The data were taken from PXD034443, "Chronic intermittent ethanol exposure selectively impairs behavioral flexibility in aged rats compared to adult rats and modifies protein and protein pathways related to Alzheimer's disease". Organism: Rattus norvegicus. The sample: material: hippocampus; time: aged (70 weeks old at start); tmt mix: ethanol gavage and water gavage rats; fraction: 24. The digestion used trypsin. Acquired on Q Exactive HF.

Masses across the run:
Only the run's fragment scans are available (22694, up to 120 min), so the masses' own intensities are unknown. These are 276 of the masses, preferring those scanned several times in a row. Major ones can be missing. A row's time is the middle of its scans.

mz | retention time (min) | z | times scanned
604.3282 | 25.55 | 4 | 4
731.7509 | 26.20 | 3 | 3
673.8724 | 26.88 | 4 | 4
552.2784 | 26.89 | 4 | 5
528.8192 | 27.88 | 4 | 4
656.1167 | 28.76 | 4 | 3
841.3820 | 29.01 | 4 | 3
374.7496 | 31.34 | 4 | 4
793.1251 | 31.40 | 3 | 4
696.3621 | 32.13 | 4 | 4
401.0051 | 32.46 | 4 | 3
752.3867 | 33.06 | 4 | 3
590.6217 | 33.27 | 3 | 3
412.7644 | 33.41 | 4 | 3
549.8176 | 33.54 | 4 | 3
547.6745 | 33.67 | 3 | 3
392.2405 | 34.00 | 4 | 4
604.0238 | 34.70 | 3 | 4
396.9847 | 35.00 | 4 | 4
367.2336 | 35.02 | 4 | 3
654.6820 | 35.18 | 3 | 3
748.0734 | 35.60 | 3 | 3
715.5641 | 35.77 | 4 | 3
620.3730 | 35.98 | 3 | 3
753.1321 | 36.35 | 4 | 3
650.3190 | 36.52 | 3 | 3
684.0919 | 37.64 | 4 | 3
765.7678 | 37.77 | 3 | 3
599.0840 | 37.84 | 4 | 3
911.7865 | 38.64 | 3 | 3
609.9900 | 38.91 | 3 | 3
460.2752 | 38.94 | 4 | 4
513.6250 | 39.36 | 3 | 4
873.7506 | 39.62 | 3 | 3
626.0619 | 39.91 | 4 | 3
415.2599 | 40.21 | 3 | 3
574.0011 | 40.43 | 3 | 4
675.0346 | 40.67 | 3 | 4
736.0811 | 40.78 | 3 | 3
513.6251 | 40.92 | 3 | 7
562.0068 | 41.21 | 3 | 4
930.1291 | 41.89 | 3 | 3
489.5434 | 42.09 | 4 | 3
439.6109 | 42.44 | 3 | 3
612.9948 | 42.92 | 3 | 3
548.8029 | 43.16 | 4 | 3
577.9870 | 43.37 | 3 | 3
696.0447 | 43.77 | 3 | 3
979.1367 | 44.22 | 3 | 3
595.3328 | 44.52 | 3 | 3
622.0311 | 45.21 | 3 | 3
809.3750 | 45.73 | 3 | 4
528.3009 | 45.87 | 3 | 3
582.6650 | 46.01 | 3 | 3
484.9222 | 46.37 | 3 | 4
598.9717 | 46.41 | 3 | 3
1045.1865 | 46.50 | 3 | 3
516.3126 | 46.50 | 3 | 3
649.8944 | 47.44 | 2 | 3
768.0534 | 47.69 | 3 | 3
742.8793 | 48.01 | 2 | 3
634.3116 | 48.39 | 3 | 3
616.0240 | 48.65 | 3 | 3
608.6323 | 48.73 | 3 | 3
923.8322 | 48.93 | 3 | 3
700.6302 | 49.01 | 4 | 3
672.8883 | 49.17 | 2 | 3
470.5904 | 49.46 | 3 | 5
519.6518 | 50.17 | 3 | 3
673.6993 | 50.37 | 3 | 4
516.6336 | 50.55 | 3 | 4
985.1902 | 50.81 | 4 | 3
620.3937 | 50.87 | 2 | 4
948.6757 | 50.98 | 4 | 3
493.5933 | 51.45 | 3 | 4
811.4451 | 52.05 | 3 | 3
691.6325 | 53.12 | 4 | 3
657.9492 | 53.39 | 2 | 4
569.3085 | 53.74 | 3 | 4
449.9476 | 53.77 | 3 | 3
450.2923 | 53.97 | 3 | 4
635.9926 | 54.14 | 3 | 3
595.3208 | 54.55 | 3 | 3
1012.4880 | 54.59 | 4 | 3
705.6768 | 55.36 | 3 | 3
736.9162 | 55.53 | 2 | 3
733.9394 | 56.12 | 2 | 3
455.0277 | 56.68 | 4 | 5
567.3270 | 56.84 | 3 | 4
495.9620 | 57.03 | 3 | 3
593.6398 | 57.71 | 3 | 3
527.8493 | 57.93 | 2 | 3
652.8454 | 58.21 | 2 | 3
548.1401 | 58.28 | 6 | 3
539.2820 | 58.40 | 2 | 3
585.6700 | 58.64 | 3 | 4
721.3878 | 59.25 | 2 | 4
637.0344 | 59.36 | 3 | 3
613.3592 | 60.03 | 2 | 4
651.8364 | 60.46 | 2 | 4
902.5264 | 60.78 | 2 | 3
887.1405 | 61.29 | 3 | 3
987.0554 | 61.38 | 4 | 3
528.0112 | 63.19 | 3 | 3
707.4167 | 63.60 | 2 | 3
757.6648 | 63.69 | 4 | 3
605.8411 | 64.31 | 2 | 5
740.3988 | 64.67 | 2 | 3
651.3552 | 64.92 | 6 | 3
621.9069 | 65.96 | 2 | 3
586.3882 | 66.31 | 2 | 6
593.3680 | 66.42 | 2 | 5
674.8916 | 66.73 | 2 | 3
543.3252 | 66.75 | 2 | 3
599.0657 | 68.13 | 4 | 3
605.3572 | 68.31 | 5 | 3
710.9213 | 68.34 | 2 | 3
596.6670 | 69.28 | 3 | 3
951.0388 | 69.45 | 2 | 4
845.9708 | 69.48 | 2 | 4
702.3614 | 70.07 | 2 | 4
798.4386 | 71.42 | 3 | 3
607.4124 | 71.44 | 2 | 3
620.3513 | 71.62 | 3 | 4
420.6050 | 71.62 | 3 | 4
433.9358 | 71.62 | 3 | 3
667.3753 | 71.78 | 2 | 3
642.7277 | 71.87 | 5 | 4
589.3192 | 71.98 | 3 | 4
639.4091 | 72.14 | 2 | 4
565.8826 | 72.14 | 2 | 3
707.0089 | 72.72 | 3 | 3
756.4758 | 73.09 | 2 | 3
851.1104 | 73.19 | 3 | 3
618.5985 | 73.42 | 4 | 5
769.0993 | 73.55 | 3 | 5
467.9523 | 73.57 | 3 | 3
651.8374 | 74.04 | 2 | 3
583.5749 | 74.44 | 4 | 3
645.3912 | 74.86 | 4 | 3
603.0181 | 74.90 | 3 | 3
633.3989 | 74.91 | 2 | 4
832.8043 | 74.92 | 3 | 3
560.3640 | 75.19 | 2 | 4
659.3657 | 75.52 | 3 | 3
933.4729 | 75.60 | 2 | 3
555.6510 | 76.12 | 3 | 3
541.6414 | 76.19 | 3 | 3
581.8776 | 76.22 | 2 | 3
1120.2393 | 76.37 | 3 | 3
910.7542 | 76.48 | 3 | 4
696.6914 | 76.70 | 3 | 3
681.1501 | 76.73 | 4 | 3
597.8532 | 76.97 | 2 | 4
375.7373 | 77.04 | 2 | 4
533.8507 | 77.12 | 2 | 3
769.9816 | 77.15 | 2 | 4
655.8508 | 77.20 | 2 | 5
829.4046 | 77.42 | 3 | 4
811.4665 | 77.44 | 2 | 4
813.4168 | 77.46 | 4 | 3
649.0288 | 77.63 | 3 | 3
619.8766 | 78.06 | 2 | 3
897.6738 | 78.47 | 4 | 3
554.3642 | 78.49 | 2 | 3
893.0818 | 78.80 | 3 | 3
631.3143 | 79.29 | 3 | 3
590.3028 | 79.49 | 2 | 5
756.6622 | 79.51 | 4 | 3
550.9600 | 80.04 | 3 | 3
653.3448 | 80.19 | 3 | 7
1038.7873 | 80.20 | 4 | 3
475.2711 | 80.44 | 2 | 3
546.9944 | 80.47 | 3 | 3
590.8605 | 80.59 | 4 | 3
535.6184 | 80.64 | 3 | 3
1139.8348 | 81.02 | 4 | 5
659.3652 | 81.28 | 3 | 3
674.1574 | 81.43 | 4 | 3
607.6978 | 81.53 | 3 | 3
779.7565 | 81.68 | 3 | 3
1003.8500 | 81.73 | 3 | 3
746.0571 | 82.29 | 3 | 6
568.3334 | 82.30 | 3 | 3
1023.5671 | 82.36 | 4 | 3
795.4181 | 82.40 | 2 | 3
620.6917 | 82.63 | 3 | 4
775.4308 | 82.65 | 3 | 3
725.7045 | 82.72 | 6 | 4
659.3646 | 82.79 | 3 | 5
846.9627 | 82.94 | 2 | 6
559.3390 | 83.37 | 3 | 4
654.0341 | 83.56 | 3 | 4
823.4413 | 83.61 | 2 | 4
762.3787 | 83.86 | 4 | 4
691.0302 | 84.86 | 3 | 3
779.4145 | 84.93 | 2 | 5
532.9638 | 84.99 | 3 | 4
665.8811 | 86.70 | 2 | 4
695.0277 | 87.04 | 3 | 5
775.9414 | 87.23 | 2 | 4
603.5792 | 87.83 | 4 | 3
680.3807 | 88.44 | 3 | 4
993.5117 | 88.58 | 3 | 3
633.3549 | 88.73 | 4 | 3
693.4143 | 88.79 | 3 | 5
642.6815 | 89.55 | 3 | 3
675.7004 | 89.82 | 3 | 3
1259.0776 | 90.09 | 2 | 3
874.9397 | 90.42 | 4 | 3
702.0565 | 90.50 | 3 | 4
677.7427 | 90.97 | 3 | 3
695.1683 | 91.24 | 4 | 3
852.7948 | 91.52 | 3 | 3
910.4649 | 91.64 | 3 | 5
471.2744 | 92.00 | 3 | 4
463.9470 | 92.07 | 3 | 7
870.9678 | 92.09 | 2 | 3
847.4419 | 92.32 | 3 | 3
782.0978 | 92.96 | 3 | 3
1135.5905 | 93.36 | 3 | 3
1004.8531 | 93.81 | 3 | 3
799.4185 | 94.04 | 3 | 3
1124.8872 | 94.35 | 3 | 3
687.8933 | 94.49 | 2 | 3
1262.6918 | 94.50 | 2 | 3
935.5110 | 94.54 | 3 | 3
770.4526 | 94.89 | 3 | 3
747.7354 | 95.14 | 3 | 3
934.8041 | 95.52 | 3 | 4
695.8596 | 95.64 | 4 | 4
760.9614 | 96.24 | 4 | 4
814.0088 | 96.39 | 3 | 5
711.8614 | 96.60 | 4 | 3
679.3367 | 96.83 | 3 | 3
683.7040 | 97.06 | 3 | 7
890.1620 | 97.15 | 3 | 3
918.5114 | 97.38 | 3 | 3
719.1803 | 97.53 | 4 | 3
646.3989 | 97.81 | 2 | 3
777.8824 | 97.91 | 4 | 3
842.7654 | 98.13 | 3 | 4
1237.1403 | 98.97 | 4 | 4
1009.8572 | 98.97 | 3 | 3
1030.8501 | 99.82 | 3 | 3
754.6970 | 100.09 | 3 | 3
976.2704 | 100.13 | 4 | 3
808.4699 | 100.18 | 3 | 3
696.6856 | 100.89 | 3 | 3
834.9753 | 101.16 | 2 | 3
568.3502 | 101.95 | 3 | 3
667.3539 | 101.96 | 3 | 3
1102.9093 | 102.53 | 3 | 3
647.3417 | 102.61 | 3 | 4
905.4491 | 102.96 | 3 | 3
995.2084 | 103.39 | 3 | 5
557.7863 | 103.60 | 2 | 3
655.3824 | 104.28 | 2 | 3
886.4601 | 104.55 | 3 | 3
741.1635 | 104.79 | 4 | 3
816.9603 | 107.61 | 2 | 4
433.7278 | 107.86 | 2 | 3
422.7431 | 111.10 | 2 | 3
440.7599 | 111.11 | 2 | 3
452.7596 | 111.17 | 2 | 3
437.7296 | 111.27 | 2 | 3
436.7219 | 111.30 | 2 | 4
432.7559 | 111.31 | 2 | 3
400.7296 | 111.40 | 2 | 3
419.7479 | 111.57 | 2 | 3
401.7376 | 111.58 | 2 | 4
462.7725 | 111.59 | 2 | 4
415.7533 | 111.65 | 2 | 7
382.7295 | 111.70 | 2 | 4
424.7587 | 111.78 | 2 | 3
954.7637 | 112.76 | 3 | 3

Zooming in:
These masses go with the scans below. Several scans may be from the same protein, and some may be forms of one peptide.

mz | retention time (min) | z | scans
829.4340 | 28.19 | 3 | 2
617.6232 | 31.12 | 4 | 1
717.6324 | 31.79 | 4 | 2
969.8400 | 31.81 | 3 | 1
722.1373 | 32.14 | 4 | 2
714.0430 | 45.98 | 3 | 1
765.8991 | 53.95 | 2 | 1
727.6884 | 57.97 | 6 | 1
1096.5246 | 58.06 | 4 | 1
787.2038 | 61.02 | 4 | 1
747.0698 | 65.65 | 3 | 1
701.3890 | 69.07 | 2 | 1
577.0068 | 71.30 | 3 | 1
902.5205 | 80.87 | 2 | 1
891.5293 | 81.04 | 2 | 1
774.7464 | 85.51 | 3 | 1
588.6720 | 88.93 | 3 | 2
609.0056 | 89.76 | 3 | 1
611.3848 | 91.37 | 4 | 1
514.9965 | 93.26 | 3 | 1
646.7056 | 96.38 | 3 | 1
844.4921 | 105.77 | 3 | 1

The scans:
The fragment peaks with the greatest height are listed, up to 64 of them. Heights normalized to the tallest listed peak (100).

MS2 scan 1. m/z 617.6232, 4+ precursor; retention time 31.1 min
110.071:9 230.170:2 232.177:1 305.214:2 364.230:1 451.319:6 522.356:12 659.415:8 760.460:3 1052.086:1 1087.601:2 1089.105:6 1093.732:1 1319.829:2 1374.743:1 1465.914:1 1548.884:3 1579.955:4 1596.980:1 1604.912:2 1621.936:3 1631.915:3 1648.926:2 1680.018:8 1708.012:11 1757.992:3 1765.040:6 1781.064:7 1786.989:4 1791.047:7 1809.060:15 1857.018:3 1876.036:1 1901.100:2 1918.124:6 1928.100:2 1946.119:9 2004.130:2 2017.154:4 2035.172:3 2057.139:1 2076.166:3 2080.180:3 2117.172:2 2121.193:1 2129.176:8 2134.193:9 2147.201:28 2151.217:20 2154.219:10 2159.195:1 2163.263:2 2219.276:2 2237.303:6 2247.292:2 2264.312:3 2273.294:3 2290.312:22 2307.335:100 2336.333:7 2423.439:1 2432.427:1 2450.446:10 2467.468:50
Fragment matches:
451.319: y1
522.356: y2
659.415: y3
760.460: y4
1374.743: y9
1093.732: b4
1465.914: b7
1579.955: b8
1708.012: b9
1809.060: b10
1946.119: b11
2017.154: b12
1791.047: b10-18
1928.100: b11-18
1680.018: a9
1781.064: a10
1918.124: a11
2467.468: prec
110.071: imm(H)
305.214: cleaved tag
Proposed peptide: [TMTpro]-K[TMTpro]LSRPFQNQTHAK[TMTpro] [very strong]
Protein: Mitogen-activated protein kinase 9 (Mapk9, P49186) (or a close relative)

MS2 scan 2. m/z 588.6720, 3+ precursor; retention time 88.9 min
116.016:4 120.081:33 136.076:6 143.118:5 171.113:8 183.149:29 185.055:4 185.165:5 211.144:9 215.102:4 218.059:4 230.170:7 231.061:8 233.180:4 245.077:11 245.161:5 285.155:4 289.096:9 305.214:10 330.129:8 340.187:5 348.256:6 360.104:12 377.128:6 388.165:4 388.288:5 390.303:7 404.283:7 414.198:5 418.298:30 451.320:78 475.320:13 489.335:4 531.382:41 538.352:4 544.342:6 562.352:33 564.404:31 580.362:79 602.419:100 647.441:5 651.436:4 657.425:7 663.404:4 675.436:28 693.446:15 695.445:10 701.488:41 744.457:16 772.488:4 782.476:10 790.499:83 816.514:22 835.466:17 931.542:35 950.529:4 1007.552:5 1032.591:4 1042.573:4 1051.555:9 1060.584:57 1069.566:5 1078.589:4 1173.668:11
Fragment matches:
451.320: y1
564.404: y2
695.445: y3
782.476: y4
475.320: b2
562.352: b3
675.436: b4
835.466: b5
1069.566: b7
544.342: b3-18
657.425: b4-18
1051.555: b7-18
647.441: a4
120.081: imm(F)
305.214: cleaved tag
Proposed peptide: [TMTpro]-GISIC[Carbamidomethyl]FSMLK[TMTpro] [very strong]
Protein: Exportin 7 (Xpo7, F1LQM9)

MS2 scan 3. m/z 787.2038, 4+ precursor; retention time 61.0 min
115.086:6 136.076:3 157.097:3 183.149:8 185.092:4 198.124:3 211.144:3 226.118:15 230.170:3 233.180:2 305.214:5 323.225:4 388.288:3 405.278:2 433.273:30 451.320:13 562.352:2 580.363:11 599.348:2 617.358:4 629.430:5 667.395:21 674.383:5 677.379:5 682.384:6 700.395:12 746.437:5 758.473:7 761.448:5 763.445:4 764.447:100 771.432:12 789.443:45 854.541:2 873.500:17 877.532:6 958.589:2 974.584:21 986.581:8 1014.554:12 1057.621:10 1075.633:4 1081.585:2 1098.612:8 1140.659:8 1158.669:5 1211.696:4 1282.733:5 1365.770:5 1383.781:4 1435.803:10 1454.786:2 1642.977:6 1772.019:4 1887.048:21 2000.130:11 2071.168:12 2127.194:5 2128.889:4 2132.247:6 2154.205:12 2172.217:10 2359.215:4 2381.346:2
Fragment matches:
451.320: y1
580.363: y2
667.395: y3
764.447: y4
877.532: y5
974.584: y6
1075.633: y7
2132.247: y14
433.273: b1
617.358: b3
789.443: b5
1014.554: b7
1642.977: b10
1772.019: b11
1887.048: b12
2000.130: b13
2071.168: b14
2172.217: b15
562.352: y2-18
746.437: y4-18
1057.621: y7-18
599.348: b3-18
700.395: b4-18
771.432: b5-18
2154.205: b15-18
405.278: a1
761.448: a5
157.097: internal PS-28
183.149: internal PL-28
185.092: internal PS
198.124: internal PQ-28
211.144: internal PL
226.118: internal PQ
629.430: internal PVK[TMTpro]
677.379: internal K[TMTpro]ED
758.473: internal PVK[TMTpro]E
854.541: internal PQPVK[TMTpro]
873.500: internal PVK[TMTpro]ED
986.581: internal PVK[TMTpro]EDI
305.214: cleaved tag
Proposed peptide: [TMTpro]-QPSTAPQPVK[TMTpro]EDIATPLPSEK[TMTpro] [very strong]
Protein: Bridge-like lipid transfer protein family member 1 (Bltp1, F1LVK0)

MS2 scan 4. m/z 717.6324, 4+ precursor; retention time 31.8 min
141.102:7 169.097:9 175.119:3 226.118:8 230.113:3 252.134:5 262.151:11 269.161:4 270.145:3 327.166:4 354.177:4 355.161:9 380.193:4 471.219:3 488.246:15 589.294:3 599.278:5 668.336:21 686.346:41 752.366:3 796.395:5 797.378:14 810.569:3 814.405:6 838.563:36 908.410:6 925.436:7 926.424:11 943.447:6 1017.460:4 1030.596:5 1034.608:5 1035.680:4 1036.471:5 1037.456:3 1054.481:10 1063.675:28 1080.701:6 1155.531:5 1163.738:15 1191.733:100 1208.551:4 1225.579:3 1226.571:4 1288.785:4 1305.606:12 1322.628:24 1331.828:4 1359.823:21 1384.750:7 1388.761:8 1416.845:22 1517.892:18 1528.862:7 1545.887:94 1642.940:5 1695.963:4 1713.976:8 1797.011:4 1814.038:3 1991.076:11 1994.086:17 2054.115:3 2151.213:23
Fragment matches:
175.119: y1
262.151: y2
488.246: y4
589.294: y5
686.346: y6
814.405: y7
943.447: y8
1225.579: y11
1322.628: y12
838.563: b2
1063.675: b4
1191.733: b5
1288.785: b6
1359.823: b7
1416.845: b8
1545.887: b9
1642.940: b10
1713.976: b11
1797.011: b12
2054.115: b14
471.219: y4-17
668.336: y6-18
796.395: y7-18
797.378: y7-17
925.436: y8-18
926.424: y8-17
1054.481: y9-17
1208.551: y11-17
1305.606: y12-17
1528.862: b9-17
1695.963: b11-18
810.569: a2
1035.680: a4
1163.738: a5
1331.828: a7
1517.892: a9
141.102: internal PA-28
169.097: internal PA
226.118: internal PQ
252.134: internal PAT[Dehydrated]
327.166: internal QPT
354.177: internal PQQ
355.161: internal EQP
380.193: internal PAT[Dehydrated]Q
Proposed peptide: [TMTpro]-TK[TMTpro]PQQPAGEPAT[Dehydrated]QEQPTPESR [strong]
Protein: Rabphilin-3A (Rph3a, P47709)

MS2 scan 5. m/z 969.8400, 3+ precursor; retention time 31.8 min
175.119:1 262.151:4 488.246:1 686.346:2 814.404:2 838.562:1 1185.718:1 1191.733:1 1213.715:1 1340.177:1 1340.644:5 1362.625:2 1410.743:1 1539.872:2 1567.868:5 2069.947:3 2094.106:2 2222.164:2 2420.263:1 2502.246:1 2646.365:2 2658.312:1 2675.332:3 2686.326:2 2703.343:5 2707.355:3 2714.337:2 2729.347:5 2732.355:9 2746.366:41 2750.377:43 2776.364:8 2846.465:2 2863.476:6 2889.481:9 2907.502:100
Fragment matches:
175.119: y1
262.151: y2
488.246: y4
686.346: y6
814.404: y7
1340.644: y12
2069.947: y19
2502.246: y20
838.562: b2
1191.733: b5
1567.868: b9
2094.106: b14
2222.164: b15
2420.263: b17
2646.365: b19
1539.872: a9
2907.502: prec
Proposed peptide: [TMTpro]-TK[TMTpro]PQQPAGEPATQEQPTPESR and a sodium ion in place of a proton (+21.982 Da), position not fixed by the fragments [weak]
Protein: Rabphilin-3A (Rph3a, P47709), if the peptide is right

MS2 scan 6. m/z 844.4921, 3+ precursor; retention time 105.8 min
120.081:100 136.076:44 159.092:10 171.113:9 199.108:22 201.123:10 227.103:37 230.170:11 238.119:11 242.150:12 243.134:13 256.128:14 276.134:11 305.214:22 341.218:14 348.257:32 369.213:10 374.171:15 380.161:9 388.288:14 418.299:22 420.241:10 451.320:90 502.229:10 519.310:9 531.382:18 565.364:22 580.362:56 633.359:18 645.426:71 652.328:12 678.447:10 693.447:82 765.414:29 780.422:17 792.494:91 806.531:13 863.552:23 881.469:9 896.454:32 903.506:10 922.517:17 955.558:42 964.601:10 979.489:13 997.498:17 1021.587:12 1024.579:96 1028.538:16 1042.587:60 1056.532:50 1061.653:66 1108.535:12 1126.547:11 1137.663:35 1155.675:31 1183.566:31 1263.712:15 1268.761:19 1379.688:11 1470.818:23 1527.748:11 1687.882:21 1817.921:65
Fragment matches:
451.320: y1
580.362: y2
693.447: y3
806.531: y4
863.552: y5
964.601: y6
1061.653: y7
1263.712: y9
418.299: b1
531.382: b2
645.426: b3
792.494: b4
955.558: b5
1042.587: b6
1155.675: b7
1268.761: b8
1470.818: b10
1024.579: b6-18
1137.663: b7-18
171.113: internal GI
199.108: internal PT
201.123: internal SL
238.119: internal PTG-18
243.134: internal LE
256.128: internal PTG
369.213: internal PTGI
120.081: imm(F)
136.076: imm(Y)
305.214: cleaved tag
Proposed peptide: [TMTpro]-LLNFYSLISDPTGILEK[TMTpro] [very strong]
Protein: Bridge-like lipid transfer protein family member 1 (Bltp1, F1LVK0)

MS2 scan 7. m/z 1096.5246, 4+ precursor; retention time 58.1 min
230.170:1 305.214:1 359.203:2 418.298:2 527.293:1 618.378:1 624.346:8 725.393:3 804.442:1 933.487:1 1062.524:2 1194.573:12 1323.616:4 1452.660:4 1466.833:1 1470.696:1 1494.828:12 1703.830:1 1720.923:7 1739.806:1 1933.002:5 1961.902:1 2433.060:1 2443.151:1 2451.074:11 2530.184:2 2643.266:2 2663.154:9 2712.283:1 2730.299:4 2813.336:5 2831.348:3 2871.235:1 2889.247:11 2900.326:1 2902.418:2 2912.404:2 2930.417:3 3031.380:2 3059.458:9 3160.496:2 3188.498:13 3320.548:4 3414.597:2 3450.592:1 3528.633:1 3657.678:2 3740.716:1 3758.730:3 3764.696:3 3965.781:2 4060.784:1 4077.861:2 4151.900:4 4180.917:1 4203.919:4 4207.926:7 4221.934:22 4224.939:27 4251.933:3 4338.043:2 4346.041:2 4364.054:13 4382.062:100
Fragment matches:
359.203: y3
527.293: y5
624.346: y6
725.393: y7
1194.573: y11
1323.616: y12
1452.660: y13
1739.806: y16
2451.074: y23
2663.154: y25
2889.247: y27
3450.592: y29
3965.781: y34
418.298: b1
618.378: b3
804.442: b5
933.487: b6
1062.524: b7
1494.828: b8
1720.923: b10
1933.002: b12
2433.060: y23-18
2871.235: y27-18
1466.833: a8
305.214: cleaved tag
Proposed peptide: [TMTpro]-LAEGEEEK[TMTpro]PEPDGSSEESISTVEEPENETPPAPSR + a sodium ion in place of a proton (+21.982 Da) (site open) [weak]
Protein: Heterochromatin protein 1-binding protein 3 (Hp1bp3, Q6P747), if the peptide is right

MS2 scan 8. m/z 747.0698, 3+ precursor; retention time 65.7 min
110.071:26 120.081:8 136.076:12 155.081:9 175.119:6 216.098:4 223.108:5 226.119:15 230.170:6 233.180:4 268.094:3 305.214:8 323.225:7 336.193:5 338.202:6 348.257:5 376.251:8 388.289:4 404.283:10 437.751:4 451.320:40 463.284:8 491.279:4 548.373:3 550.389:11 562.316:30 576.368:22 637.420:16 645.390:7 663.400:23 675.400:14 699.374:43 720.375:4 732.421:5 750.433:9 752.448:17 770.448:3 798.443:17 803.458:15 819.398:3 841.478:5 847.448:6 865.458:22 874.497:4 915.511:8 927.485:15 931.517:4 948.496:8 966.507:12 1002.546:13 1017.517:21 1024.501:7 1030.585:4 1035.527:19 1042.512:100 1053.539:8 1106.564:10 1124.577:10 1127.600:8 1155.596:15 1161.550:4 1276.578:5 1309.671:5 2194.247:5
Fragment matches:
451.320: y1
550.389: y2
637.420: y3
752.448: y4
915.511: y5
1002.546: y6
376.251: b1
463.284: b2
576.368: b3
663.400: b4
750.433: b5
865.458: b6
966.507: b7
1053.539: b8
1124.577: b9
645.390: b4-18
732.421: b5-18
847.448: b6-18
948.496: b7-18
1035.527: b8-18
1106.564: b9-18
348.257: a1
548.373: a3
136.076: imm(Y)
305.214: cleaved tag
Proposed peptide: [TMTpro]-ASLSSDTSALSYDSVK[TMTpro] [very strong]
Protein: C-Jun-amino-terminal kinase-interacting protein 1 (Mapk8ip1, Q9R237)

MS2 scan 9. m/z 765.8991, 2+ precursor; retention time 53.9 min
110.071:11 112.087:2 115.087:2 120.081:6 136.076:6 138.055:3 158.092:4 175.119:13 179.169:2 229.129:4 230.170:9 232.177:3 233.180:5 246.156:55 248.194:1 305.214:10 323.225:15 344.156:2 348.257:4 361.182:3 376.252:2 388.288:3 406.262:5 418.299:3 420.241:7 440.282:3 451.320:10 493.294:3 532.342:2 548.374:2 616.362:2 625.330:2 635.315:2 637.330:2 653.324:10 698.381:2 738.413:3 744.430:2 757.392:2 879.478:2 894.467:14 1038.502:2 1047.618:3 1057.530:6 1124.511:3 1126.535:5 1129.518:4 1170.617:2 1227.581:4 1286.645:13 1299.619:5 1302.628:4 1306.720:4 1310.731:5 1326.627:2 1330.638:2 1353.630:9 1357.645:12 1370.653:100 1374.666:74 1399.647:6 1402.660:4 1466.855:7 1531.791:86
Fragment matches:
175.119: y1
246.156: y2
361.182: y3
637.330: y5
1038.502: y8
406.262: b1
493.294: b2
653.324: b3
894.467: b5
1057.530: b6
1170.617: b7
158.092: y1-17
229.129: y2-17
344.156: y3-17
635.315: b3-18
625.330: a3
757.392: prec-17(2+)
112.087: imm(R-17)
136.076: imm(Y)
305.214: cleaved tag
Proposed peptide: [TMTpro]-TSC[Carbamidomethyl]LQYLDAR [very strong]
Protein: Protein phosphatase 1 regulatory subunit 37 (Ppp1r37, B2RYF1)

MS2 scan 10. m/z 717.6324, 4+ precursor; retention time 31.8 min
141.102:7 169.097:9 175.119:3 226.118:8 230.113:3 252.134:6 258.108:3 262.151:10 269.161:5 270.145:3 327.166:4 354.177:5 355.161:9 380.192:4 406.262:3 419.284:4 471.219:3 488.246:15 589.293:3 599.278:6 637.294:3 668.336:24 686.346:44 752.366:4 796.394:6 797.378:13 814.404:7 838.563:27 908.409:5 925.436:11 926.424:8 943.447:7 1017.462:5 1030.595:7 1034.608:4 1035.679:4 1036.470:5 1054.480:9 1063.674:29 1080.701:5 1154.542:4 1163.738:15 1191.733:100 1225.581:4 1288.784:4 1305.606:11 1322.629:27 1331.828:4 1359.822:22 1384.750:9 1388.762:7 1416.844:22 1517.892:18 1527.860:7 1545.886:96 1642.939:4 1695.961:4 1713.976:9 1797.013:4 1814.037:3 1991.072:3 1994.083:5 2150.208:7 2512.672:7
The same precursor as scan 4 and at about the same time. The peaks in common include scan 4's y2, y4, y5, y6, y7, y8, y11 and y12.
Fragment matches:
175.119: y1
262.151: y2
488.246: y4
589.293: y5
686.346: y6
814.404: y7
943.447: y8
1154.542: y10
1225.581: y11
1322.629: y12
406.262: b1
838.563: b2
1063.674: b4
1191.733: b5
1288.784: b6
1359.822: b7
1416.844: b8
1545.886: b9
1642.939: b10
1713.976: b11
1797.013: b12
471.219: y4-17
668.336: y6-18
796.394: y7-18
797.378: y7-17
925.436: y8-18
926.424: y8-17
1054.480: y9-17
1305.606: y12-17
1695.961: b11-18
1035.679: a4
1163.738: a5
1331.828: a7
1517.892: a9
141.102: internal PA-28
169.097: internal PA
226.118: internal PQ
230.113: internal QE-28
252.134: internal PAT[Dehydrated]
258.108: internal QE
327.166: internal QPT
354.177: internal PQQ
355.161: internal EQP
380.192: internal PAT[Dehydrated]Q
637.294: internal PAT[Dehydrated]QEQ
Proposed peptide: [TMTpro]-TK[TMTpro]PQQPAGEPAT[Dehydrated]QEQPTPESR [strong]
Protein: Rabphilin-3A (Rph3a, P47709)

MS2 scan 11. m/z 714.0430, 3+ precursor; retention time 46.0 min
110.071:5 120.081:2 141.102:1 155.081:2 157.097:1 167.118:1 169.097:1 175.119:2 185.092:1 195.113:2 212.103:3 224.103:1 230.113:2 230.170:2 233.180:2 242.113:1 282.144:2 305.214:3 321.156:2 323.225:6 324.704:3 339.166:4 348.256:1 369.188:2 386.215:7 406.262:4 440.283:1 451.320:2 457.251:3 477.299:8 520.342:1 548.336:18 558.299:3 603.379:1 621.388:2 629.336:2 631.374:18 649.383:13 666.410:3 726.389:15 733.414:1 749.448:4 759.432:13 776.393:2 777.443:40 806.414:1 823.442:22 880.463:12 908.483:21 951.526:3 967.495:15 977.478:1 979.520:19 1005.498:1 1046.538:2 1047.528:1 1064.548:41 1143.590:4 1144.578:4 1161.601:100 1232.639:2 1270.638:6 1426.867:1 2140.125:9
Fragment matches:
175.119: y1
386.215: y4
457.251: y5
558.299: y6
629.336: y7
726.389: y8
823.442: y9
880.463: y10
967.495: y11
1064.548: y12
1161.601: y13
1232.639: y14
406.262: b1
477.299: b2
548.336: b3
649.383: b4
777.443: b5
908.483: b6
979.520: b7
369.188: y4-17
806.414: y9-17
1046.538: y12-18
1047.528: y12-17
1143.590: y13-18
1144.578: y13-17
631.374: b4-18
759.432: b5-18
520.342: a3
621.388: a4
749.448: a5
951.526: a7
2140.125: prec
141.102: internal AP-28
155.081: internal GP
157.097: internal PS-28
167.118: internal PP-28
169.097: internal AP
185.092: internal PS
195.113: internal PP
212.103: internal PGG
224.103: internal PSG-18
230.113: internal TQ
242.113: internal PSG
282.144: internal PPS
339.166: internal PPSG
305.214: cleaved tag
Proposed peptide: [TMTpro]-TAATQMAPPSGPPATAPGGR [very strong]
Protein: C-Jun-amino-terminal kinase-interacting protein 1 (Mapk8ip1, Q9R237)

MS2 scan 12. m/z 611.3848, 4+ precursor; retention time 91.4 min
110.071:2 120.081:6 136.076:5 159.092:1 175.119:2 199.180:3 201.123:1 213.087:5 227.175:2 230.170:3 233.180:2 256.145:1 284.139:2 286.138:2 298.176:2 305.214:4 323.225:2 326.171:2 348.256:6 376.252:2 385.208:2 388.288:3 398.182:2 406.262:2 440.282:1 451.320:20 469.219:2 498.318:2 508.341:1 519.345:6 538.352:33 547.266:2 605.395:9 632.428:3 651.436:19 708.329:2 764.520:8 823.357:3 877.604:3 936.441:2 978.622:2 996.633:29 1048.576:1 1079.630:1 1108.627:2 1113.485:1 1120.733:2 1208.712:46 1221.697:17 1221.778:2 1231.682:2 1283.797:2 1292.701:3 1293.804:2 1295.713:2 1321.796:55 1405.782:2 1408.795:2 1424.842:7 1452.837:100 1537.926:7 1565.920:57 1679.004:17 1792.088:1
Fragment matches:
451.320: y1
538.352: y2
651.436: y3
764.520: y4
877.604: y5
376.252: b1
996.633: b4
1208.712: b6
1321.796: b7
1452.837: b8
1565.920: b9
1679.004: b10
1792.088: b11
978.622: b4-18
348.256: a1
1293.804: a7
1424.842: a8
1537.926: a9
199.180: internal II-28
201.123: internal LS
213.087: internal PD
227.175: internal II
326.171: internal PDI
305.214: cleaved tag
Proposed peptide: [TMTpro]-ATSK[TMTpro]PDIMIILLSK[TMTpro] [very strong]
Protein: Protein TANC2 (Tanc2, F1LTE0)

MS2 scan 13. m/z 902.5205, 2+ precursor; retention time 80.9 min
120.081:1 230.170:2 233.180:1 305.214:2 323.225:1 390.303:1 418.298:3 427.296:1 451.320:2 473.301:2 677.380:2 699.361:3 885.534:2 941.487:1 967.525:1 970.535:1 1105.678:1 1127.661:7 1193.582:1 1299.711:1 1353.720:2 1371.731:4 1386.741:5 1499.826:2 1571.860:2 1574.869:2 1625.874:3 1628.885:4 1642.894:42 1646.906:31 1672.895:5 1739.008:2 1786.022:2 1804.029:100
Fragment matches:
451.320: y1
885.534: y5
1127.661: y7
1299.711: y9
1386.741: y10
418.298: b1
677.380: b4
1353.720: b10
390.303: a1
1804.029: prec
305.214: cleaved tag
Proposed peptide: [TMTpro]-ISGDLEVLAEK[TMTpro] + a sodium ion in place of a proton (+21.982 Da) (site open) [weak]
Protein: Acidic leucine-rich nuclear phosphoprotein 32 family member A (Anp32a, P49911), if the peptide is right

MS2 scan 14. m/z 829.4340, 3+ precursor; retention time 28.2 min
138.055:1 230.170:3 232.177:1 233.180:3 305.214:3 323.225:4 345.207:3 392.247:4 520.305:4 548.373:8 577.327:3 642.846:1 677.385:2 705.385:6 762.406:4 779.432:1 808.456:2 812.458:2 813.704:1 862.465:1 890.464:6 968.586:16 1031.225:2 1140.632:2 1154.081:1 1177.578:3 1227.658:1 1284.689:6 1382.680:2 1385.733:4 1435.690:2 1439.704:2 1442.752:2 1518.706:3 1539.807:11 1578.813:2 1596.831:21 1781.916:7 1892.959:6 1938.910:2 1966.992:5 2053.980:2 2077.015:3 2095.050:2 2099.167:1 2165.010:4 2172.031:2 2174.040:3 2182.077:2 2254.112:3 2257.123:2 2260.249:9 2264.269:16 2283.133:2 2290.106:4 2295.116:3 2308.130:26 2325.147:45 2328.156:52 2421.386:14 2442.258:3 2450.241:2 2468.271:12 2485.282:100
Fragment matches:
548.373: y2
968.586: y5
1140.632: y7
1227.658: y8
1284.689: y9
642.846: y9(2+)
1385.733: y10
1442.752: y11
1539.807: y12
1596.831: y13
1781.916: y15
1966.992: y17
2095.050: y18
392.247: b1
520.305: b2
577.327: b3
705.385: b4
762.406: b5
890.464: b6
1518.706: b14
1938.910: b17
1578.813: y13-18
677.385: a4
862.465: a6
305.214: cleaved tag
Proposed peptide: [TMTpro]-SQGQGQGPGTGSGDTYRPK[TMTpro] [very strong]
Protein: C-Jun-amino-terminal kinase-interacting protein 1 (Mapk8ip1, Q9R237)

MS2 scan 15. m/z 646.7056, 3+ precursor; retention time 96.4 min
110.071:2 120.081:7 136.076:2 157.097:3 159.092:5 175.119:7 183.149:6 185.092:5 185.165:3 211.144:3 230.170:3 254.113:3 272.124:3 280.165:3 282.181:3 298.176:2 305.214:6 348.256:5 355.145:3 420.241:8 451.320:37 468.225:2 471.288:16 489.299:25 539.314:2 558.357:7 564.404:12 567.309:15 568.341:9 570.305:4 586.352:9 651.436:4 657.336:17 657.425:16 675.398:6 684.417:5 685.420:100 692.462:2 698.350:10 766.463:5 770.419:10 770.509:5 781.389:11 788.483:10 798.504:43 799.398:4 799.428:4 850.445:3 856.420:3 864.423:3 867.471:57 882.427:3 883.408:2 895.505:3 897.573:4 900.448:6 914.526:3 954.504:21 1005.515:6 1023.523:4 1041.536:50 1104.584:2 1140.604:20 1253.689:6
Fragment matches:
175.119: y1
570.305: y4
657.336: y5
770.419: y6
867.471: y7
954.504: y8
1041.536: y9
1140.604: y10
1253.689: y11
489.299: b2
586.352: b3
685.420: b4
798.504: b5
897.573: b6
850.445: y7-17
1023.523: y9-18
471.288: b2-18
568.341: b3-18
558.357: a3
657.425: a4
770.509: a5
157.097: internal SP-28
183.149: internal PL-28
185.092: internal SP
211.144: internal PL
254.113: internal SSP-18
272.124: internal SSP
280.165: internal SPL-18
298.176: internal SPL
120.081: imm(F)
305.214: cleaved tag
Proposed peptide: [TMTpro]-PSPVIVSSPLSTFFR [very strong]
Protein: Teneurin transmembrane protein 3 (Tenm3, A0ABK0M886)

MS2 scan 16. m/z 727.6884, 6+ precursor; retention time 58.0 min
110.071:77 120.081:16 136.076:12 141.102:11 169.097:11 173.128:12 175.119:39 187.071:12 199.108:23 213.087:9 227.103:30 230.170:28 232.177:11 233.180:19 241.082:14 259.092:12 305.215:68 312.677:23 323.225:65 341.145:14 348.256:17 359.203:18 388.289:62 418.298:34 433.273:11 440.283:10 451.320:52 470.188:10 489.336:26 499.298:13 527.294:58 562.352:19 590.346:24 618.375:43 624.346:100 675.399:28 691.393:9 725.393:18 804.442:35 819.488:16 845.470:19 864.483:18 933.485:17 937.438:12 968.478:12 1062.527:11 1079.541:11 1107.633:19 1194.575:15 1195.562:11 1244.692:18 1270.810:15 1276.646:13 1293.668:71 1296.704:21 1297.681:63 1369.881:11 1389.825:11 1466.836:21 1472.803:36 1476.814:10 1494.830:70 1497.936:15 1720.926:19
Fragment matches:
175.119: y1
359.203: y3
527.294: y5
624.346: y6
312.677: y6(2+)
725.393: y7
968.478: y9
1194.575: y11
418.298: b1
489.336: b2
618.375: b3
675.399: b4
804.442: b5
933.485: b6
1062.527: b7
1494.830: b8
1720.926: b10
1476.814: b8-18
1466.836: a8
341.145: internal PEN
470.188: internal EPEN
691.393: internal EEK[TMTpro]
305.215: cleaved tag
Proposed peptide: [TMTpro]-LAEGEEEK[TMTpro]PEPDGSSEESISTVEEPENETPPAPSR [strong]
Protein: Heterochromatin protein 1-binding protein 3 (Hp1bp3, Q6P747)

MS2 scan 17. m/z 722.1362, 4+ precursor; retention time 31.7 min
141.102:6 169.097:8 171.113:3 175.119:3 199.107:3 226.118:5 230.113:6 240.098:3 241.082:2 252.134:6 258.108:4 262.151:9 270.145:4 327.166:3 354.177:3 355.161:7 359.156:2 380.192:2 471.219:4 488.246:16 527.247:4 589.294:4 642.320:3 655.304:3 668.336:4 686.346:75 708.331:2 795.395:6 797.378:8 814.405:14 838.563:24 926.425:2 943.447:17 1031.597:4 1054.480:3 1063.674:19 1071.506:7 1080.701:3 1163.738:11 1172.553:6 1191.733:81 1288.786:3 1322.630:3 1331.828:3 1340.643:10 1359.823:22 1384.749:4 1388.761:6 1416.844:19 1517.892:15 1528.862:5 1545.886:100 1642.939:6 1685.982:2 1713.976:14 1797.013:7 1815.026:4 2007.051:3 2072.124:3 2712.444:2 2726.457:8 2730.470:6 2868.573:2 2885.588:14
Relative to scan 4, the neutral mass is about 18.02 Da heavier. Recurring here: that scan's b11, y1, y2, y4, y5, y6, y7 and y8. Shifted by that mass: that scan's b12 to 1815.026, b14 to 2072.124, y12 to 1340.643.
Fragment matches:
175.119: y1
262.151: y2
488.246: y4
589.294: y5
686.346: y6
814.405: y7
943.447: y8
1071.506: y9
1172.553: y10
1340.643: y12
838.563: b2
1063.674: b4
1191.733: b5
1288.786: b6
1359.823: b7
1416.844: b8
1545.886: b9
1642.939: b10
1713.976: b11
1815.026: b12
2072.124: b14
471.219: y4-17
668.336: y6-18
797.378: y7-17
926.425: y8-17
1054.480: y9-17
527.247: y9-18(2+)
1322.630: y12-18
1528.862: b9-17
1797.013: b12-18
1163.738: a5
1331.828: a7
1517.892: a9
1685.982: a11
141.102: internal PA-28
169.097: internal PA
171.113: internal PT-28
199.107: internal PT
226.118: internal PQ
230.113: internal TQ
240.098: internal QE-18
252.134: internal PAT-18
258.108: internal QE
270.145: internal PAT
327.166: internal QPT
354.177: internal PQQ
355.161: internal EQP
359.156: internal TQE
655.304: internal PATQEQ
Proposed peptide: [TMTpro]-TK[TMTpro]PQQPAGEPATQEQPTPESR [very strong]
Protein: Rabphilin-3A (Rph3a, P47709)

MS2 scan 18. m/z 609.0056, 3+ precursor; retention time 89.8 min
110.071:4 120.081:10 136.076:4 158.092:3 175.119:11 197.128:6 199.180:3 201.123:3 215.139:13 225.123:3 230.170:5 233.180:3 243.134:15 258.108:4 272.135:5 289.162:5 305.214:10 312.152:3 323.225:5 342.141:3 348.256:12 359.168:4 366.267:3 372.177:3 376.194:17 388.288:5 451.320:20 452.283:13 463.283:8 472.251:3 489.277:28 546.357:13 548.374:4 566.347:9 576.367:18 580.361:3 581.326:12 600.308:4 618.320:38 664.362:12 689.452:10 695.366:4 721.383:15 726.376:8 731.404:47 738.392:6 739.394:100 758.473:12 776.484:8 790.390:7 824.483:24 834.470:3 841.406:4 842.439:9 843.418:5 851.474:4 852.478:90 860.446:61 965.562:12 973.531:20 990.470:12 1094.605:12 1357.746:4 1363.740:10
Fragment matches:
175.119: y1
289.162: y2
376.194: y3
489.277: y4
618.320: y5
731.404: y6
860.446: y7
973.531: y8
452.283: b1
581.326: b2
739.394: b4
852.478: b5
965.562: b6
1094.605: b7
158.092: y1-17
272.135: y2-17
359.168: y3-17
472.251: y4-17
600.308: y5-18
842.439: y7-18
843.418: y7-17
664.362: b3-18
721.383: b4-18
834.470: b5-18
824.483: a5
201.123: internal LS
215.139: internal IE-28
225.123: internal IE-18
243.134: internal IE
372.177: internal ELE
120.081: imm(F)
305.214: cleaved tag
Proposed peptide: [TMTpro]-FETGLIELELSNR [very strong]
Protein: Bridge-like lipid transfer protein family member 1 (Bltp1, F1LVK0)
Probable co-eluting peptide: [TMTpro]-GTLLSLSEQELLDC[Carbamidomethyl]DK[TMTpro] [z=4] - y1 451.320, b2 463.283, y2 566.347, b3 576.367, b4 689.452, y3 726.376, b5 776.484, y4 841.406

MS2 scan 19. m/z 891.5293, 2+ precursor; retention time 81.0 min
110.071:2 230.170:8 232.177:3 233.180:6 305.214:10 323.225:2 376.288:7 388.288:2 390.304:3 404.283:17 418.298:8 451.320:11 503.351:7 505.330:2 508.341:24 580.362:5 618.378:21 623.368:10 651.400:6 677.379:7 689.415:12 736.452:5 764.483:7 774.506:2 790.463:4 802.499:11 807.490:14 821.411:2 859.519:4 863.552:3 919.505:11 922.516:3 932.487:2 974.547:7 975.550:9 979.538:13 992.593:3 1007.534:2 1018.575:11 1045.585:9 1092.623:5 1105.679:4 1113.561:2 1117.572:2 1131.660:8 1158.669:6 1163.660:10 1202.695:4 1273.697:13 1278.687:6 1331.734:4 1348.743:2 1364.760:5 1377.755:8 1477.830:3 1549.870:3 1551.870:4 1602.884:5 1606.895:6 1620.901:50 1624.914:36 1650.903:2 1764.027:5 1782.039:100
Fragment matches:
451.320: y1
580.362: y2
651.400: y3
764.483: y4
863.552: y5
992.593: y6
1105.679: y7
1364.760: y10
418.298: b1
505.330: b2
677.379: b4
790.463: b5
919.505: b6
1018.575: b7
1131.660: b8
1202.695: b9
1331.734: b10
390.304: a1
305.214: cleaved tag
Proposed peptide: [TMTpro]-ISGDLEVLAEK[TMTpro] [very strong]
Protein: Acidic leucine-rich nuclear phosphoprotein 32 family member A (Anp32a, P49911)

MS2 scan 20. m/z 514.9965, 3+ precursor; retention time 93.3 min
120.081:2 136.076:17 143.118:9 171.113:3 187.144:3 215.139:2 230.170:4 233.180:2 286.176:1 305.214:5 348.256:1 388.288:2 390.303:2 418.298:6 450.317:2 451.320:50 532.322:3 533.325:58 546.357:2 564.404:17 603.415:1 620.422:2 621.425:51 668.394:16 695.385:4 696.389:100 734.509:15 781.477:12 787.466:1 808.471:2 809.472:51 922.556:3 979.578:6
Fragment matches:
451.320: y1
564.404: y2
621.425: y3
734.509: y4
418.298: b1
533.325: b2
696.389: b3
809.472: b4
922.556: b5
979.578: b6
603.415: y3-18
390.303: a1
668.394: a3
781.477: a4
143.118: internal LG-28
171.113: internal LG
136.076: imm(Y)
305.214: cleaved tag
Proposed peptide: [TMTpro]-LDYILGLK[TMTpro] [very strong]
Protein: Small ribosomal subunit protein uS4 (Rps9, P29314)

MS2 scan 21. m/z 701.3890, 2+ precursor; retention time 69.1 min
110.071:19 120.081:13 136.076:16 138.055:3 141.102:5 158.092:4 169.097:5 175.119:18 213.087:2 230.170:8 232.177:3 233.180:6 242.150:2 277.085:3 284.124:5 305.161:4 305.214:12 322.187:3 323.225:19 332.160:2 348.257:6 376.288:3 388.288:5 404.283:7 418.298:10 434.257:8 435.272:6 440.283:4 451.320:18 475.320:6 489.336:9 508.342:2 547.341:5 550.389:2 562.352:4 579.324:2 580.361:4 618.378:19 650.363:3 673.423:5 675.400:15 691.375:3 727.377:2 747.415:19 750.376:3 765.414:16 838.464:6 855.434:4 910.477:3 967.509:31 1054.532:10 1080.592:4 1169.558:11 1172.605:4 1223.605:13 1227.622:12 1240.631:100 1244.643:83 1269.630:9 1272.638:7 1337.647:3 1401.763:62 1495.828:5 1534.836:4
Fragment matches:
175.119: y1
322.187: y2
435.272: y3
727.377: y5
855.434: y6
434.257: b1
547.341: b2
675.400: b3
838.464: b4
967.509: b5
1080.592: b6
158.092: y1-17
305.161: y2-17
1401.763: prec
120.081: imm(F)
136.076: imm(Y)
305.214: cleaved tag
Proposed peptide: [TMTpro]-EIQYEIFR [very strong]
Protein: Teneurin transmembrane protein 3 (Tenm3, A0ABK0M886)

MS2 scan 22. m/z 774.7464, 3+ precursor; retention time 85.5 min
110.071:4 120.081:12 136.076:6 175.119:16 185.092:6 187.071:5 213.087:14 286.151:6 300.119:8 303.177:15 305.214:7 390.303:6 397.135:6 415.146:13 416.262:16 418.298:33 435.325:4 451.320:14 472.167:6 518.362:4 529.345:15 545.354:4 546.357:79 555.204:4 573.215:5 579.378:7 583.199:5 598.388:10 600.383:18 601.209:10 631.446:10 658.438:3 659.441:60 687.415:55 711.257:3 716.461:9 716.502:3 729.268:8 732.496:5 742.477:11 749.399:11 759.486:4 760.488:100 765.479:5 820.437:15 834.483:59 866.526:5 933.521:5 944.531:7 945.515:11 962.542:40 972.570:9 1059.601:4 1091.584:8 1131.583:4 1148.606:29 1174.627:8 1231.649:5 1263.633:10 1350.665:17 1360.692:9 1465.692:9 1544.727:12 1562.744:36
Fragment matches:
175.119: y1
303.177: y2
416.262: y3
529.345: y4
600.383: y5
687.415: y6
834.483: y7
962.542: y8
1091.584: y9
1148.606: y10
1263.633: y11
1350.665: y12
1465.692: y13
1562.744: y14
418.298: b1
546.357: b2
659.441: b3
760.488: b4
972.570: b6
1059.601: b7
1174.627: b8
1231.649: b9
1360.692: b10
286.151: y2-17
944.531: y8-18
945.515: y8-17
1131.583: y10-17
1544.727: y14-18
742.477: b4-18
390.303: a1
518.362: a2
631.446: a3
732.496: a4
185.092: internal PD-28
187.071: internal GE
213.087: internal PD
300.119: internal PDS
415.146: internal PDSN[Deamidated]
472.167: internal PDSN[Deamidated]G
601.209: internal PDSN[Deamidated]GE
120.081: imm(F)
305.214: cleaved tag
Proposed peptide: [TMTpro]-LQITPDSN[Deamidated]GEQFSALIQR [very strong]
Protein: HECT-type E3 ubiquitin transferase (Nedd4l, A0A0G2JUY1)

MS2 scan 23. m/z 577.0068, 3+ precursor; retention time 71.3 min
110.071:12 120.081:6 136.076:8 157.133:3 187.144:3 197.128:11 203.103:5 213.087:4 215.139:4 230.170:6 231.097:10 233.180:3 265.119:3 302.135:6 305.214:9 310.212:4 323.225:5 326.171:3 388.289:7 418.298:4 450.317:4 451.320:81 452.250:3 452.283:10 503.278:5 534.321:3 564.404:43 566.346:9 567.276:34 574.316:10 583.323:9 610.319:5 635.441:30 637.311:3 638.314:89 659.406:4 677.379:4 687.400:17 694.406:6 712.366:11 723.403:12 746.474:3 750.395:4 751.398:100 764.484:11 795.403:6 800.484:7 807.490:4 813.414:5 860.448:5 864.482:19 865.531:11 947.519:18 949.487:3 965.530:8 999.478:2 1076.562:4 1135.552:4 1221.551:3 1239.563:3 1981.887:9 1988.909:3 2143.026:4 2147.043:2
Fragment matches:
451.320: y1
564.404: y2
635.441: y3
764.484: y4
865.531: y5
452.250: b1
567.276: b2
638.314: b3
751.398: b4
864.482: b5
965.530: b6
746.474: y4-18
503.278: b2-64
574.316: b3-64
687.400: b4-64
800.484: b5-64
947.519: b6-18
1076.562: b7-18
610.319: a3
723.403: a4
187.144: internal LT-28
197.128: internal LT-18
203.103: internal TE-28
213.087: internal TE-18
215.139: internal LT
231.097: internal TE
302.135: internal TEA
305.214: cleaved tag
Proposed peptide: [TMTpro]-M[Oxidation]DAILTEAIK[TMTpro] [very strong]
Protein: Heterochromatin protein 1-binding protein 3 (Hp1bp3, Q6P747)

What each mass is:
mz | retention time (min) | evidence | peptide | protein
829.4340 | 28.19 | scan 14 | [TMTpro]-SQGQGQGPGTGSGDTYRPK[TMTpro] | Mapk8ip1
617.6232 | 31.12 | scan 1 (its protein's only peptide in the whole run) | [TMTpro]-K[TMTpro]LSRPFQNQTHAK[TMTpro] | Mapk9 (or a close relative) (rests on one peptide)
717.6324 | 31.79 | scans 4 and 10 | [TMTpro]-TK[TMTpro]PQQPAGEPAT[Dehydrated]QEQPTPESR | Rph3a
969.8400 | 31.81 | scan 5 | [TMTpro]-TK[TMTpro]PQQPAGEPATQEQPTPESR + a sodium ion in place of a proton (+21.982 Da) (site open) (only a guess) | Rph3a, if the peptide is right
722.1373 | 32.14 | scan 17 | [TMTpro]-TK[TMTpro]PQQPAGEPATQEQPTPESR | Rph3a
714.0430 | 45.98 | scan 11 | [TMTpro]-TAATQMAPPSGPPATAPGGR | Mapk8ip1
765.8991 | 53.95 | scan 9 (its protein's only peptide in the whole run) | [TMTpro]-TSC[Carbamidomethyl]LQYLDAR | Ppp1r37 (rests on one peptide)
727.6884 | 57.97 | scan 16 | [TMTpro]-LAEGEEEK[TMTpro]PEPDGSSEESISTVEEPENETPPAPSR | Hp1bp3
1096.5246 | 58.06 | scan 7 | [TMTpro]-LAEGEEEK[TMTpro]PEPDGSSEESISTVEEPENETPPAPSR with a sodium ion in place of a proton (+21.982 Da); the site is not settled (only a guess) | Hp1bp3, if the peptide is right
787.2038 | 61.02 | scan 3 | [TMTpro]-QPSTAPQPVK[TMTpro]EDIATPLPSEK[TMTpro] | Bltp1
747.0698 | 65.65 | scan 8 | [TMTpro]-ASLSSDTSALSYDSVK[TMTpro] | Mapk8ip1
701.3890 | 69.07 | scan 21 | [TMTpro]-EIQYEIFR | Tenm3
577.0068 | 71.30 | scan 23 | [TMTpro]-M[Oxidation]DAILTEAIK[TMTpro] | Hp1bp3
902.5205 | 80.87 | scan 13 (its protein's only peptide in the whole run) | [TMTpro]-ISGDLEVLAEK[TMTpro], carrying a sodium ion in place of a proton (+21.982 Da) at an undetermined site (only a guess) | Anp32a, if the peptide is right (rests on one peptide)
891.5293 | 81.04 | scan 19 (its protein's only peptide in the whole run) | [TMTpro]-ISGDLEVLAEK[TMTpro] | Anp32a (rests on one peptide)
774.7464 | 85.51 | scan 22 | [TMTpro]-LQITPDSN[Deamidated]GEQFSALIQR | Nedd4l
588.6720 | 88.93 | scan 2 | [TMTpro]-GISIC[Carbamidomethyl]FSMLK[TMTpro] | Xpo7
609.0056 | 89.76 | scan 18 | [TMTpro]-FETGLIELELSNR | Bltp1
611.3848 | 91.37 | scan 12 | [TMTpro]-ATSK[TMTpro]PDIMIILLSK[TMTpro] | Tanc2
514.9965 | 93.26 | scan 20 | [TMTpro]-LDYILGLK[TMTpro] | Rps9
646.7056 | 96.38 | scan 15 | [TMTpro]-PSPVIVSSPLSTFFR | Tenm3
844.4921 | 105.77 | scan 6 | [TMTpro]-LLNFYSLISDPTGILEK[TMTpro] | Bltp1

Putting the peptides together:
- Scans 3, 6 and 18: 3 peptides of Bridge-like lipid transfer protein family member 1 (Bltp1, F1LVK0). These scans cover residues 2709-2725, 2912-2932 and 3161-3173 of its 5042 residues.
- Scans 8, 11 and 14: 3 peptides of C-Jun-amino-terminal kinase-interacting protein 1 (Mapk8ip1, Q9R237). These scans cover residues 138-156, 237-256 and 362-377 of its 708 residues.
- Scans 15 and 21: 2 peptides of Teneurin transmembrane protein 3 (Tenm3, A0ABK0M886). These scans cover residues 976-990 and 2110-2117 of its 2720 residues.
- Scans 16 and 23: 2 peptides of Heterochromatin protein 1-binding protein 3 (Hp1bp3, Q6P747). These scans cover residues 57-91 and 161-170 of its 553 residues. Scan 7 may belong here too.